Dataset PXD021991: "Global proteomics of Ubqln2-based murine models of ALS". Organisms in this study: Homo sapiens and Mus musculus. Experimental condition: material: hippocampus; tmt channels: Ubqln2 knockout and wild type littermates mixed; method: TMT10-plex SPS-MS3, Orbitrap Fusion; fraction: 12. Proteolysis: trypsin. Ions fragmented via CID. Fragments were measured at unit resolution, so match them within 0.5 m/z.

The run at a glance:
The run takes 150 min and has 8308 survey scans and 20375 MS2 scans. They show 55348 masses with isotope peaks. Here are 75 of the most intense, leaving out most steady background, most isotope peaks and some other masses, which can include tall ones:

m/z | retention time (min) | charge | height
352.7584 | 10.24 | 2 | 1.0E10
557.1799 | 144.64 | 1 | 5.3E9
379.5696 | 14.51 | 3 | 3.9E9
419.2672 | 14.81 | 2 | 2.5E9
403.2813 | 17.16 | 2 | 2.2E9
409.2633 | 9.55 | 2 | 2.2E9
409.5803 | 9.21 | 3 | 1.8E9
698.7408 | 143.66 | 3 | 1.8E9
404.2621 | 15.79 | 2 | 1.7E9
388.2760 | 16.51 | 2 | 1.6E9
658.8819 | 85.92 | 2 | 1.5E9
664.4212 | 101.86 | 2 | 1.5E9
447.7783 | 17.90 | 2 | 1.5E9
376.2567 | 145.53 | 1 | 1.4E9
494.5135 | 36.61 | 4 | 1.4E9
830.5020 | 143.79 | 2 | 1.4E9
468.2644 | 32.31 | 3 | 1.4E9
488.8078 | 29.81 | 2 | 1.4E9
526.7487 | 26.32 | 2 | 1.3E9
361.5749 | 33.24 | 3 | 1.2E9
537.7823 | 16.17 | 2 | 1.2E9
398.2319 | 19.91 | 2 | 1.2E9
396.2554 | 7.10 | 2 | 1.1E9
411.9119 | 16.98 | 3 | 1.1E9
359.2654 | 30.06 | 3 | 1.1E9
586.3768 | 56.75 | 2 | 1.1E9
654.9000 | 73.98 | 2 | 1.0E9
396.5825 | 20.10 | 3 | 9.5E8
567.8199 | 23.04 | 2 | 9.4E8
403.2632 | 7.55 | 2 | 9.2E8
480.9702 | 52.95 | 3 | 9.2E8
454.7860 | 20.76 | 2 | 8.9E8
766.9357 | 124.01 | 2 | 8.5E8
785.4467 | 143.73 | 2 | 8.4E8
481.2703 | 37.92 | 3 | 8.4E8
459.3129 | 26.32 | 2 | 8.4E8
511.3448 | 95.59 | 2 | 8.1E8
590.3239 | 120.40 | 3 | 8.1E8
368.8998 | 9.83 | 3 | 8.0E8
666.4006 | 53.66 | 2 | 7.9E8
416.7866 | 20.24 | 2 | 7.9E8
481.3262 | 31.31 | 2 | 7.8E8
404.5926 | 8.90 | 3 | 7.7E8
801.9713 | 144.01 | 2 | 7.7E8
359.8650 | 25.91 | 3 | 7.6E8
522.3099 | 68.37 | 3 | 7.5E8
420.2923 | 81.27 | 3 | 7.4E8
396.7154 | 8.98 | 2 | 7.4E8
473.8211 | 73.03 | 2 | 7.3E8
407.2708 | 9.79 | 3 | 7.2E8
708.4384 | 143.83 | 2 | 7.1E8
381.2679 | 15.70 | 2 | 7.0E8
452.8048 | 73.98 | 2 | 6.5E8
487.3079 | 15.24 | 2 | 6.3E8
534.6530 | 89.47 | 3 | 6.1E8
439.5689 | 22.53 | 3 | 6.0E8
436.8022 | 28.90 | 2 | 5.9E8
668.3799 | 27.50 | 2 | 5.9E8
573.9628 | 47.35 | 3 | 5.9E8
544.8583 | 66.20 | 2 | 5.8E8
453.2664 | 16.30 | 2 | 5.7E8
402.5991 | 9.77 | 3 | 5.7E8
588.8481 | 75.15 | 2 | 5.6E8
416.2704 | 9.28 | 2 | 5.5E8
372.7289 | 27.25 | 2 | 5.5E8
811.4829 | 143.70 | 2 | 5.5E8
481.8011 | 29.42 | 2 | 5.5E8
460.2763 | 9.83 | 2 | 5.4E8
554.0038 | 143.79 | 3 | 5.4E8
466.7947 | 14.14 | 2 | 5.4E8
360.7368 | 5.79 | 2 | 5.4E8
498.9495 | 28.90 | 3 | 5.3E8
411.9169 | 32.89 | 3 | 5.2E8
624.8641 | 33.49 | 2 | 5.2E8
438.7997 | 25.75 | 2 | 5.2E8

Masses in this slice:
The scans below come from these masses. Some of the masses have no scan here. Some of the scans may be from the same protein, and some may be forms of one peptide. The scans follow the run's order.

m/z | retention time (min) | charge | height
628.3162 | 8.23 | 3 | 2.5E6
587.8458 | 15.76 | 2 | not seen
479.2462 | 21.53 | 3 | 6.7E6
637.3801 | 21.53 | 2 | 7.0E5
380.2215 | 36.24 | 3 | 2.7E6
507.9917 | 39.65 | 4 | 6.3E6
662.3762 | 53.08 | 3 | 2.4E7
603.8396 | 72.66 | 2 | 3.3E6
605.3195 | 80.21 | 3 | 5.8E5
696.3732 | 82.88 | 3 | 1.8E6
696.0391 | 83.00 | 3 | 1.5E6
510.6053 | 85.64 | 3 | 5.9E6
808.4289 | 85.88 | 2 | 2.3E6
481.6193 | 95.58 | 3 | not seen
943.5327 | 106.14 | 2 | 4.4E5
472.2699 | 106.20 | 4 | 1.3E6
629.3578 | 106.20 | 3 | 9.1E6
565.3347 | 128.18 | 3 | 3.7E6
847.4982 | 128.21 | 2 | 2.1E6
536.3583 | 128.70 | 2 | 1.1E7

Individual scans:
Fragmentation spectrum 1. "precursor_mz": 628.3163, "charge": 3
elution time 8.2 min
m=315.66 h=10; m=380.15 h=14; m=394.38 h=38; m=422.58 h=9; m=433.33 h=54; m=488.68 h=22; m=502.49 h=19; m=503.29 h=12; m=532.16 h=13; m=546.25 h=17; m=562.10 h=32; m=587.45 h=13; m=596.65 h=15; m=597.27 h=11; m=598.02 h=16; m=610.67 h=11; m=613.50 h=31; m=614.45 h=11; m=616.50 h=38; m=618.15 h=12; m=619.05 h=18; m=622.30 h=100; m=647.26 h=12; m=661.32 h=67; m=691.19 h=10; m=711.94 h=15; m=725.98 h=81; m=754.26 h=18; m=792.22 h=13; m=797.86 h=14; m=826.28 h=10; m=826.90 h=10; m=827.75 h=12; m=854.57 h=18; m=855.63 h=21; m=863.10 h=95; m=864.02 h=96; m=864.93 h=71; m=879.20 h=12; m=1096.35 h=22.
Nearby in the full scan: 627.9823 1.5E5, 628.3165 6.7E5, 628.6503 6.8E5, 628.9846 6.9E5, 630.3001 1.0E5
Candidate: (tmt)-K(tmt)AEGC(cam)STEEGSGGR (confident, 99%)
Ions assigned: 622.30 [p-H2O^3+], 725.98 [b9^2+], 661.32 [b8^2+], 433.33 [y5], 394.38 [b3^2+], 562.10 [y6], 613.50 [y12^2+], 1096.35 [y11], 754.26 [b10^2+], 546.25 [b6^2+], 596.65 [b7^2+], 797.86 [b11^2+], 792.22 [y8], 587.45 [b1], 879.20 [y9], 826.90 [b12^2+], 691.19 [y7]

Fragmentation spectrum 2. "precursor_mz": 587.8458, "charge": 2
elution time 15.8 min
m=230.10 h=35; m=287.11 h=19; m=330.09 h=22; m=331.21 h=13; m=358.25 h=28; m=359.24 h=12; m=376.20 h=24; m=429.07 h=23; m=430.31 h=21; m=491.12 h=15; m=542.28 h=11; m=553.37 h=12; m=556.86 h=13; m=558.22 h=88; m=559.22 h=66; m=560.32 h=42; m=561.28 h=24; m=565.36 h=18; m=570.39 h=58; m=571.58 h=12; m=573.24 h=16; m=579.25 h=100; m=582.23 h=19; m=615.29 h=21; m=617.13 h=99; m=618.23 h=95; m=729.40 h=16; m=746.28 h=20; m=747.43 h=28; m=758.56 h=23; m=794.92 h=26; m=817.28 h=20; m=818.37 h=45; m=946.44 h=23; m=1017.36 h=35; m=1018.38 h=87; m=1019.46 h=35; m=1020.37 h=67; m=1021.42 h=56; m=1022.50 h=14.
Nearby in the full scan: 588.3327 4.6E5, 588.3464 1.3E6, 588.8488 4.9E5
Candidate: (tmt)-GAAEGPSK(tmt) (confident, 99%)
Ions assigned: 579.25 [p-H2O^2+], 617.13 [y4], 558.22 [b4], 560.32 [y3], 358.25 [b2 or y1-H2O], 376.20 [y1], 429.07 [b3], 330.09 [a2], 615.29 [b5], 746.28 [y5], 817.28 [y6], 287.11 [b1], 729.40 [y5-NH3], 542.28 [y3-H2O]

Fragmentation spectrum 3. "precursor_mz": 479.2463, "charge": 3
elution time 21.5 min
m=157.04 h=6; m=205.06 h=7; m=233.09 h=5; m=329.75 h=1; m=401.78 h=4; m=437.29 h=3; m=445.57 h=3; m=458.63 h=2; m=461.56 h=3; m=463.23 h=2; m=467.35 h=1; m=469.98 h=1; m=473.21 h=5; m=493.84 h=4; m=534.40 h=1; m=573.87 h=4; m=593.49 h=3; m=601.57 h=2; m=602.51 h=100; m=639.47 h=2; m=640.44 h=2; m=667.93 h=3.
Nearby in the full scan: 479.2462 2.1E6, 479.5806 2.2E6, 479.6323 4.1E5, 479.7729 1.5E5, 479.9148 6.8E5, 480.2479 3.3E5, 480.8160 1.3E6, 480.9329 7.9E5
Candidate: TMGC(cam)LATTHSK(tmt) (confident, 99%)
Ions assigned: 602.51 [y9^2+], 205.06 [a2], 233.09 [b2], 493.84 [y7^2+], 573.87 [y8^2+], 401.78 [y5^2+], 437.29 [y6^2+], 667.93 [y10^2+], 593.49 [y9-H2O^2+]

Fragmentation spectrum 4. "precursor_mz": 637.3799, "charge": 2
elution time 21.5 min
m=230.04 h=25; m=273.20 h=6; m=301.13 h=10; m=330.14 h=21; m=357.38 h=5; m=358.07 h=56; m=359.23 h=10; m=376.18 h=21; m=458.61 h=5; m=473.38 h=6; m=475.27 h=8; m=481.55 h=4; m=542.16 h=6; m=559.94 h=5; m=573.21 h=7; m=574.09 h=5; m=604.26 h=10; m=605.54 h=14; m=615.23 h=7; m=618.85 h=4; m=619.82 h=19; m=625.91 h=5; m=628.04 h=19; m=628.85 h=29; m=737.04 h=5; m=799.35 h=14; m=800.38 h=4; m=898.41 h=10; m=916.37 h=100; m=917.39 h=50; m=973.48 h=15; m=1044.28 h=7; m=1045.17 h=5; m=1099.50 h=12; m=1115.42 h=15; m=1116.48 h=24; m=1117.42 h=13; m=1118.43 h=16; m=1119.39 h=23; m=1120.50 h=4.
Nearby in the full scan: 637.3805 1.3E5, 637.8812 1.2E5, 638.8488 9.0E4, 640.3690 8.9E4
Candidate: (tmt)-QPSQEVK(tmt) (fairly confident, 90%)
Ions assigned: 916.37 [y6], 358.07 [b1], 917.39 [y6 isotope], 376.18 [y1], 330.14 [a1], 799.35 [b5], 898.41 [b6], 604.26 [y3], 359.23 [b1 isotope], 475.27 [y2], 542.16 [b3], 458.61 [y6^2+], 800.38 [b5 isotope]

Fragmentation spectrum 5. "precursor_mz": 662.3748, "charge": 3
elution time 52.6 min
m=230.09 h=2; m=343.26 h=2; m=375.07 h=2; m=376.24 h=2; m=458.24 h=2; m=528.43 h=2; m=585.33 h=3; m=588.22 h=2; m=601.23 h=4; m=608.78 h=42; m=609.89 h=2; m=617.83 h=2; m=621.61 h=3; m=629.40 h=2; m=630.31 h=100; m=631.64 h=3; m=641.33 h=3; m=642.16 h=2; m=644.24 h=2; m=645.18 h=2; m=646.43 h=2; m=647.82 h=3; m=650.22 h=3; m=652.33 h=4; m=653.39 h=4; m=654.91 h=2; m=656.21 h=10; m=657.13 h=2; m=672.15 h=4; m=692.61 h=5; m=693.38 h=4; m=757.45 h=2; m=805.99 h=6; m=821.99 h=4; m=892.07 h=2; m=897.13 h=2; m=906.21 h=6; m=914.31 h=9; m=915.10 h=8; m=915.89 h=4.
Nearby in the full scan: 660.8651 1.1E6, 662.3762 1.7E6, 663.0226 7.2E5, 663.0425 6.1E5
Candidate: (tmt)-LEESQGGPK(tmt)PETVR (fairly confident, 90%)
Ions assigned: 656.21 [p-H2O^3+], 906.21 [b13^2+], 805.99 [b11^2+], 821.99 [y13^2+], 585.33 [y9^2+], 757.45 [y12^2+]

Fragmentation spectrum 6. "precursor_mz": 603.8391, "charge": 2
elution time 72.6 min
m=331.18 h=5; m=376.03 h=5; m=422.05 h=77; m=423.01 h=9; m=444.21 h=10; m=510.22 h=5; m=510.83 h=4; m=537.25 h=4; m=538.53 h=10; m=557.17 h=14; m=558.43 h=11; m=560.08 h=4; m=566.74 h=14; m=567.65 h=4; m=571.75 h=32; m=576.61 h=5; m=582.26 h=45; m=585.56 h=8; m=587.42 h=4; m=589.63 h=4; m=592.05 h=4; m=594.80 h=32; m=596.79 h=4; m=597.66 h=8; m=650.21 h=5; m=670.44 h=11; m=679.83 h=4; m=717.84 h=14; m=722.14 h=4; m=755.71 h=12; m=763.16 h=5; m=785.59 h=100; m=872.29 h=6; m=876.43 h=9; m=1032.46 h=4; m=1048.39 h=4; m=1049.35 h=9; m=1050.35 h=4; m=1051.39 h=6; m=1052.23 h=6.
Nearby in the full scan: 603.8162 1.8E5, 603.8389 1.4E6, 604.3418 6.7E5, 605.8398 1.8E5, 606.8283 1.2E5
Candidate: (tmt)-TLLLDSC(cam)R (confident, 99%)
Ions assigned: 785.59 [b5], 422.05 [y3], 594.80 [p-H2O^2+], 557.17 [b3], 670.44 [b4], 444.21 [b2], 423.01 [y3 isotope], 876.43 [y7], 872.29 [b6], 763.16 [y6], 650.21 [y5], 331.18 [b1], 537.25 [y4], 1032.46 [b7]

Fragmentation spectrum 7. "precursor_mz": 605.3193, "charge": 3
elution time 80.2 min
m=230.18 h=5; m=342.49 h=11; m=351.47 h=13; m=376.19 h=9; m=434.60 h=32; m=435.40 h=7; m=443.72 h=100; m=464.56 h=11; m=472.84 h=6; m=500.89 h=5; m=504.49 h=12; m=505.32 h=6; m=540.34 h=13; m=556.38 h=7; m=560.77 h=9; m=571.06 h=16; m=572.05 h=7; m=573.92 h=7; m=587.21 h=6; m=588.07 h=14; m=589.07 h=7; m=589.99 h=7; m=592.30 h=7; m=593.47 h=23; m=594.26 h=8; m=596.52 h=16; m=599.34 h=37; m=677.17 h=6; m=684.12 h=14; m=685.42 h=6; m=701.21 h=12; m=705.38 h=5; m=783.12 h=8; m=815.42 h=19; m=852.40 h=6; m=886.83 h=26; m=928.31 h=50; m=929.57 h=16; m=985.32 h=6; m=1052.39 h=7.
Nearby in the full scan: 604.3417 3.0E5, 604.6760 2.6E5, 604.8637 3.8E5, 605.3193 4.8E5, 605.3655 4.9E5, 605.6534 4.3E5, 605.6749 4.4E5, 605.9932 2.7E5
Candidate: (tmt)-ETGALQDSVLHC(cam)VR (confident, 99%)
Ions assigned: 599.34 [p-H2O^3+], 571.06 [y4], 588.07 [b4], 684.12 [y5], 701.21 [b5], 342.49 [y5^2+], 783.12 [y6], 572.05 [y4 isotope], 589.07 [b4 isotope], 472.84 [b7^2+], 985.32 [y8]

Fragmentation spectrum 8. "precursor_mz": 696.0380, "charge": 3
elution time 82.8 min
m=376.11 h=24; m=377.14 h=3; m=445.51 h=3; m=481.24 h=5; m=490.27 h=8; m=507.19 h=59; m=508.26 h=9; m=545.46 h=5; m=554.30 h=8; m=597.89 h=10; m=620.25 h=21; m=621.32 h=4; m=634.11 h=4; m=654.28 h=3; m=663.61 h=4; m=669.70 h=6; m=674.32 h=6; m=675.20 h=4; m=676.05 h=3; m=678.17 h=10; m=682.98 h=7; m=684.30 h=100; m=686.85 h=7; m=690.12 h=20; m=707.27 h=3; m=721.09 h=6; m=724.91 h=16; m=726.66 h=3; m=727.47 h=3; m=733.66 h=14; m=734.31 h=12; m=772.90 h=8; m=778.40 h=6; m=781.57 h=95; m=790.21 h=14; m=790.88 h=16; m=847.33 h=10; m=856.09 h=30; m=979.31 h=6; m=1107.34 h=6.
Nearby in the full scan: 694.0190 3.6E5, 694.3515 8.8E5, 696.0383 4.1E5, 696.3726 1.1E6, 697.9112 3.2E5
Candidate: (tmt)-NYISNSAQSNGTLMK(tmt) (confident, 99%)
Ions assigned: 781.57 [b13-H2O^2+ or y13-H2O^2+], 507.19 [y2], 856.09 [b14^2+], 376.11 [y1], 620.25 [y3 or b3], 724.91 [b12-H2O^2+ or y12-H2O^2+], 790.21 [b13^2+ or y13^2+], 733.66 [y12^2+ or b12^2+], 847.33 [b14-H2O^2+ or b14-NH3^2+], 597.89 [b9^2+], 508.26 [y2 isotope], 490.27 [y7^2+ or b7^2+], 778.40 [y5], 674.32 [b11-H2O^2+], 707.27 [b4], 377.14 [y1 isotope]

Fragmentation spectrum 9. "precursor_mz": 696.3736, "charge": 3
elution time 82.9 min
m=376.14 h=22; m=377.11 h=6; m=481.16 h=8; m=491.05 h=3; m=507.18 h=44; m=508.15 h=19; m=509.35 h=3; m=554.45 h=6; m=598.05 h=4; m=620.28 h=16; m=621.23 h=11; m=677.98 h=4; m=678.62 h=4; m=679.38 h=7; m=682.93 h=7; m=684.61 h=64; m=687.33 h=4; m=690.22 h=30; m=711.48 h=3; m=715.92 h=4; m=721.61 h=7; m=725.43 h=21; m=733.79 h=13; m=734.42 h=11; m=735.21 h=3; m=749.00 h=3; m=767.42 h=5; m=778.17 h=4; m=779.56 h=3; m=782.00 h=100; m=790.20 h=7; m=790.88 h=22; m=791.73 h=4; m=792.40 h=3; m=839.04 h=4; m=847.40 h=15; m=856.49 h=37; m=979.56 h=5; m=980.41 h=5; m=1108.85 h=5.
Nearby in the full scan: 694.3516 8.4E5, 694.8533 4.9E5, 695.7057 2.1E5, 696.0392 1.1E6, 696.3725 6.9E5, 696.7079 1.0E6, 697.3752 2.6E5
Relative to scan 8, this peptide measures about 1.01 Da heavier. Shared peaks include that scan's b14^2+, y1 and y2.
Candidate: (tmt)-N(deam)YISNSAQSNGTLMK(tmt) (fairly confident, 90%)
Ions assigned: 782.00 [b13-H2O^2+], 507.18 [y2], 856.49 [b14^2+], 690.22 [y11^2+ or b4-H2O], 376.14 [y1], 790.88 [b13^2+ or y13^2+], 725.43 [b12-H2O^2+ or y12-NH3^2+], 620.28 [y3], 847.40 [b14-H2O^2+], 733.79 [y12^2+], 734.42 [b12^2+], 481.16 [y7-H2O^2+], 377.11 [y1 isotope], 980.41 [b7], 979.56 [y7]

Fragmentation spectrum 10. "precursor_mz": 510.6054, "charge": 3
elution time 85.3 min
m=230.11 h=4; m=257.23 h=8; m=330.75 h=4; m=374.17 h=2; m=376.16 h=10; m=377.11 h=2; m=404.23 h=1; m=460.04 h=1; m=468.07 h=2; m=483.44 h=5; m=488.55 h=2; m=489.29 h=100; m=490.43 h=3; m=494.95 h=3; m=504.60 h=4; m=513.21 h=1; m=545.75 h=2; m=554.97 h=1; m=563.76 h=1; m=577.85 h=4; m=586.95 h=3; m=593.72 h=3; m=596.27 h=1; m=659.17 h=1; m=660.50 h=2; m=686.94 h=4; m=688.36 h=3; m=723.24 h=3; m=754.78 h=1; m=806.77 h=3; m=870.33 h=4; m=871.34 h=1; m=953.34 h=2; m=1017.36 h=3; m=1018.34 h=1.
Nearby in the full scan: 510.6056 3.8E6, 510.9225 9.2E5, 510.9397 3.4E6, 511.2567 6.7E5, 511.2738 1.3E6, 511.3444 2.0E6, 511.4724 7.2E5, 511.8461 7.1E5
Candidate: (tmt)-M(ox)MTGGFFHK(tmt) (leaning, 75%); else (tmt)-MM(ox)TGGFFHK(tmt) (doubtful, 20%)
Same sequence; the site is what is uncertain.
Ions assigned (first sequence): 376.16 [y1], 257.23 [y2^2+], 504.60 [p-H2O^3+], 870.33 [b6], 330.75 [y3^2+], 1017.36 [b7], 723.24 [b5], 871.34 [b6 isotope], 1018.34 [b7 isotope], 513.21 [y2]

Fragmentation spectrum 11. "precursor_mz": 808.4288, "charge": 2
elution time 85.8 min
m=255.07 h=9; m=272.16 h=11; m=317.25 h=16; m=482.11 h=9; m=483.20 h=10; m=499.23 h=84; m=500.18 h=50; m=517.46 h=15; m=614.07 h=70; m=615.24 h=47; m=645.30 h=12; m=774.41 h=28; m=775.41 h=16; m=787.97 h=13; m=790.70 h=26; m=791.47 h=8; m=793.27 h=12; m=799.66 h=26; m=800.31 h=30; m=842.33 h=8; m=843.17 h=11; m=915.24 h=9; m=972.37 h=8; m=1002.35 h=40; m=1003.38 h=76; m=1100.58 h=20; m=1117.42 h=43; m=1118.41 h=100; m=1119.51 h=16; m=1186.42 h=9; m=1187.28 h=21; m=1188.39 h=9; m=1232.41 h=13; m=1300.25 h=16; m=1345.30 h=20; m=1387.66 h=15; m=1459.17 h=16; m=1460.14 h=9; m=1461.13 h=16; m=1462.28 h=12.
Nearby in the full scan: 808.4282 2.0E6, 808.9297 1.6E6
Candidate: (tmt)-TSPTLDSANDLPR (tentative, 55%); else something unlisted (tentative, 45%)
Ions assigned: 614.07 [y5], 1002.35 [b8], 800.31 [p-NH3^2+], 272.16 [y2], 483.20 [y4-NH3], 482.11 [y4-H2O], 255.07 [y2-NH3]

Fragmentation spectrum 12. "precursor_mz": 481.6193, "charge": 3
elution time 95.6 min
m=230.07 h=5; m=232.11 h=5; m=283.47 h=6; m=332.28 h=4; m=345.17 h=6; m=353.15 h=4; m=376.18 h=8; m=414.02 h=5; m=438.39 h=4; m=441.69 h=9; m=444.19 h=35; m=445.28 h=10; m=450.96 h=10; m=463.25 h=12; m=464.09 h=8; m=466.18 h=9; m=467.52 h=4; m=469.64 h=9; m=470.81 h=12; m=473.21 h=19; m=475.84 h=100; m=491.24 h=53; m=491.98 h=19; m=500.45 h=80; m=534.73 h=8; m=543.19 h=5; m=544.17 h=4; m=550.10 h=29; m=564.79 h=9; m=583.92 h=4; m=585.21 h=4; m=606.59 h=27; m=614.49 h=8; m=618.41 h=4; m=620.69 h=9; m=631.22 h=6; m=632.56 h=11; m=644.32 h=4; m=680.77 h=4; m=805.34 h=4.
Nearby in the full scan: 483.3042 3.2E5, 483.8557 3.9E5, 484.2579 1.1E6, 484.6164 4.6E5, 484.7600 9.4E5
Candidate: (tmt)-TLPEETVVIGR (confident, 98%)
Ions assigned: 475.84 [p-H2O^3+], 500.45 [y9^2+ or b7^2+], 491.24 [b7-H2O^2+ or y9-H2O^2+], 444.19 [y4 or b2], 550.10 [b8^2+], 606.59 [b9^2+], 450.96 [b6^2+], 441.69 [b6-H2O^2+], 345.17 [y3], 543.19 [y5], 232.11 [y2], 644.32 [y6]

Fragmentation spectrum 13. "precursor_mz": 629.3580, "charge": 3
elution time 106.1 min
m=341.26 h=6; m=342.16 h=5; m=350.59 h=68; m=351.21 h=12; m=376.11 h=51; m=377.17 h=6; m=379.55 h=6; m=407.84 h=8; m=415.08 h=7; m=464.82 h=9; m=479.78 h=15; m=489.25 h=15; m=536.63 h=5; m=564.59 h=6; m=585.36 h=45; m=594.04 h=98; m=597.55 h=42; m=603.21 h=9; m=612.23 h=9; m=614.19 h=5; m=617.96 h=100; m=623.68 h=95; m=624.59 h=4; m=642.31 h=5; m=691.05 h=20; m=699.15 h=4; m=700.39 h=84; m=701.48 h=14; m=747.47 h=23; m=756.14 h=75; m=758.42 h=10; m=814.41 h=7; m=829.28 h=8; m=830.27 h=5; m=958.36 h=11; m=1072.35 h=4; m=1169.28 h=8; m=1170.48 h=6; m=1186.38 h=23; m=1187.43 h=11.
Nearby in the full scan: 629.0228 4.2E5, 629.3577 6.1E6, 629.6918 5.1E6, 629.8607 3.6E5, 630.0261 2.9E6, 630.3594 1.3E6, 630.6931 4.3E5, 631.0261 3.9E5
Candidate: (tmt)-VLNMAAENNPNIK(tmt) (confident, 99%)
Ions assigned: 594.04 [b9^2+], 700.39 [y4], 756.14 [b12^2+], 350.59 [y4^2+], 376.11 [y1], 1186.38 [b9], 489.25 [y2], 479.78 [b7^2+], 701.48 [y4 isotope], 1187.43 [b9 isotope], 958.36 [b7], 758.42 [b5], 603.21 [y3], 464.82 [y6^2+], 829.28 [b6], 407.84 [y5^2+], 415.08 [b6^2+], 814.41 [y5], 377.17 [y1 isotope], 564.59 [y8^2+], 642.31 [b10^2+], 830.27 [b6 isotope], 536.63 [b8^2+], 699.15 [b11^2+], 1072.35 [b8]

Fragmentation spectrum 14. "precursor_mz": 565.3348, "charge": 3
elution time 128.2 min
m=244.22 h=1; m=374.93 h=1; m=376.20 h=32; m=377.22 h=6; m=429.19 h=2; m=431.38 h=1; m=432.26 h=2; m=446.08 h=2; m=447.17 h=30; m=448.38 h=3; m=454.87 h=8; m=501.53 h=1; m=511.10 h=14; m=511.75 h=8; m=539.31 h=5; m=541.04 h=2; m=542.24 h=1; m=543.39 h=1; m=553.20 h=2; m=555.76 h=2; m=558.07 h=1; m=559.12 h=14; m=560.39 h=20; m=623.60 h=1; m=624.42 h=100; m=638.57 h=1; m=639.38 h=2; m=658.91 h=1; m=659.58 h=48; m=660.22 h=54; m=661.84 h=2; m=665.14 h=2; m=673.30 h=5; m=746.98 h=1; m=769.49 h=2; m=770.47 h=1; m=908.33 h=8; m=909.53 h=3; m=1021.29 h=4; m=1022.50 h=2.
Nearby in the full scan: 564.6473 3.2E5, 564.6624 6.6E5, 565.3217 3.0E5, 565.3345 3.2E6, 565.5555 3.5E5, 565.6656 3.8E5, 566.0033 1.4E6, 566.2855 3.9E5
Candidate: (tmt)-SNAYQDLLLAK(tmt) (confident, 99%)
Ions assigned: 624.42 [b9^2+], 660.22 [b10^2+], 376.20 [y1], 447.17 [y2], 560.39 [y3], 511.10 [b7^2+], 454.87 [b6^2+], 908.33 [b6], 377.22 [y1 isotope], 673.30 [y4], 1021.29 [b7], 909.53 [b6 isotope], 665.14 [b4]

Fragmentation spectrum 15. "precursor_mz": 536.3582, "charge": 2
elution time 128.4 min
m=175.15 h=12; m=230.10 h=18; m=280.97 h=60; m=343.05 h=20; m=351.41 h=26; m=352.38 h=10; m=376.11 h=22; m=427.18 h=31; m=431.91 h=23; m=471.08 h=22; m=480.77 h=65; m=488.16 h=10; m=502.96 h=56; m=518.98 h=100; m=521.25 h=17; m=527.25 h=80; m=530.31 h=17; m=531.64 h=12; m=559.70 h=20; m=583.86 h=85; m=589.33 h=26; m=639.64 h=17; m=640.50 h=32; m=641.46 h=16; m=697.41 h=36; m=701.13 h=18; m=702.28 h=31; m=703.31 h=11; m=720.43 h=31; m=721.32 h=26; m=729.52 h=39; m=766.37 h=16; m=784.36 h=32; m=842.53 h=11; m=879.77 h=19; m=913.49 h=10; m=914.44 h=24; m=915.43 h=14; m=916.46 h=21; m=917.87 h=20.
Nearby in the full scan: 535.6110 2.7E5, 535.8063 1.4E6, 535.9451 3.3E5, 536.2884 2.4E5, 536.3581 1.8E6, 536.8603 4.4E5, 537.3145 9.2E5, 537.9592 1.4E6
Candidate: (tmt)-LQILSLR (tentative, 40%); else (tmt)-LQIISLR (tentative, 40%); else something unlisted (doubtful, 20%)
Mass alone cannot separate the I and L versions.
Ions assigned (first sequence): 527.25 [p-H2O^2+], 729.52 [y6], 697.41 [b4], 784.36 [b5], 471.08 [b2], 343.05 [b1], 766.37 [b5-H2O], 175.15 [y1], 488.16 [y4]

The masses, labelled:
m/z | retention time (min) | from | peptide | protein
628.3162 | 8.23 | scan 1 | (tmt)-K(tmt)AEGC(cam)STEEGSGGR | Cpsf1
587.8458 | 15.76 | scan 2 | (tmt)-GAAEGPSK(tmt) | Cpsf1
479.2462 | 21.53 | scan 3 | TMGC(cam)LATTHSK(tmt) | Abat
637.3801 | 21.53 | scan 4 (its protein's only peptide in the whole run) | (tmt)-QPSQEVK(tmt) | Ep300 (rests on one peptide)
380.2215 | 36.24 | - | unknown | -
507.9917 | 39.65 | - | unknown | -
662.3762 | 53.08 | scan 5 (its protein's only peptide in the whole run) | (tmt)-LEESQGGPK(tmt)PETVR | Garnl3 (rests on one peptide)
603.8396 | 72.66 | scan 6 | (tmt)-TLLLDSC(cam)R | Dlg2
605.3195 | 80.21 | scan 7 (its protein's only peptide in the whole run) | (tmt)-ETGALQDSVLHC(cam)VR | Unc79 (rests on one peptide)
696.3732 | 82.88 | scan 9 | (tmt)-N(deam)YISNSAQSNGTLMK(tmt) | Nrxn3
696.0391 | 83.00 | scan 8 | (tmt)-NYISNSAQSNGTLMK(tmt) | Nrxn3
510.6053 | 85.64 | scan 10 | (tmt)-M(ox)MTGGFFHK(tmt) (site uncertain) | Abat
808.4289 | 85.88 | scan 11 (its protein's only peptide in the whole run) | (tmt)-TSPTLDSANDLPR (uncertain) | PIKFYVE, if the peptide is right (rests on one peptide)
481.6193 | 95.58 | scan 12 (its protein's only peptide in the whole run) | (tmt)-TLPEETVVIGR | Fbxo6 (rests on one peptide)
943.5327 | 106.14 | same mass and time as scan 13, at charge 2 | (tmt)-VLNMAAENNPNIK(tmt) | Nrxn3
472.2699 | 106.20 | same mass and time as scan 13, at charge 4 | (tmt)-VLNMAAENNPNIK(tmt) | Nrxn3
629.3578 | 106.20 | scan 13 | (tmt)-VLNMAAENNPNIK(tmt) | Nrxn3
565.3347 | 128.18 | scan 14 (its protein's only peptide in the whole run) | (tmt)-SNAYQDLLLAK(tmt) | Rgs6 (rests on one peptide)
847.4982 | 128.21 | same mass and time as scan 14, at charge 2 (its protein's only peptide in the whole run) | (tmt)-SNAYQDLLLAK(tmt) | Rgs6 (rests on one peptide)
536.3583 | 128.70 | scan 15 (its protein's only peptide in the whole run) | (tmt)-LQILSLR (only a guess) | Rsu1 (or a close relative), if the peptide is right (rests on one peptide)

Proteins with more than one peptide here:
- Scans 1 and 2: 2 peptides of Cleavage and polyadenylation specificity factor subunit 1 (Cpsf1, Q9EPU4). These scans cover residues 910-923 and 1316-1323 of its 1441 residues.
- Scans 3 and 10: 2 peptides of 4-aminobutyrate aminotransferase, mitochondrial (Abat, P61922). These scans cover residues 221-231 and 359-367 of its 500 residues.
- Scans 8, 9 and 13: 2 peptides of Neurexin-3 (Nrxn3, Q6P9K9). These scans cover residues 1273-1285 and 1535-1549 of its 1571 residues.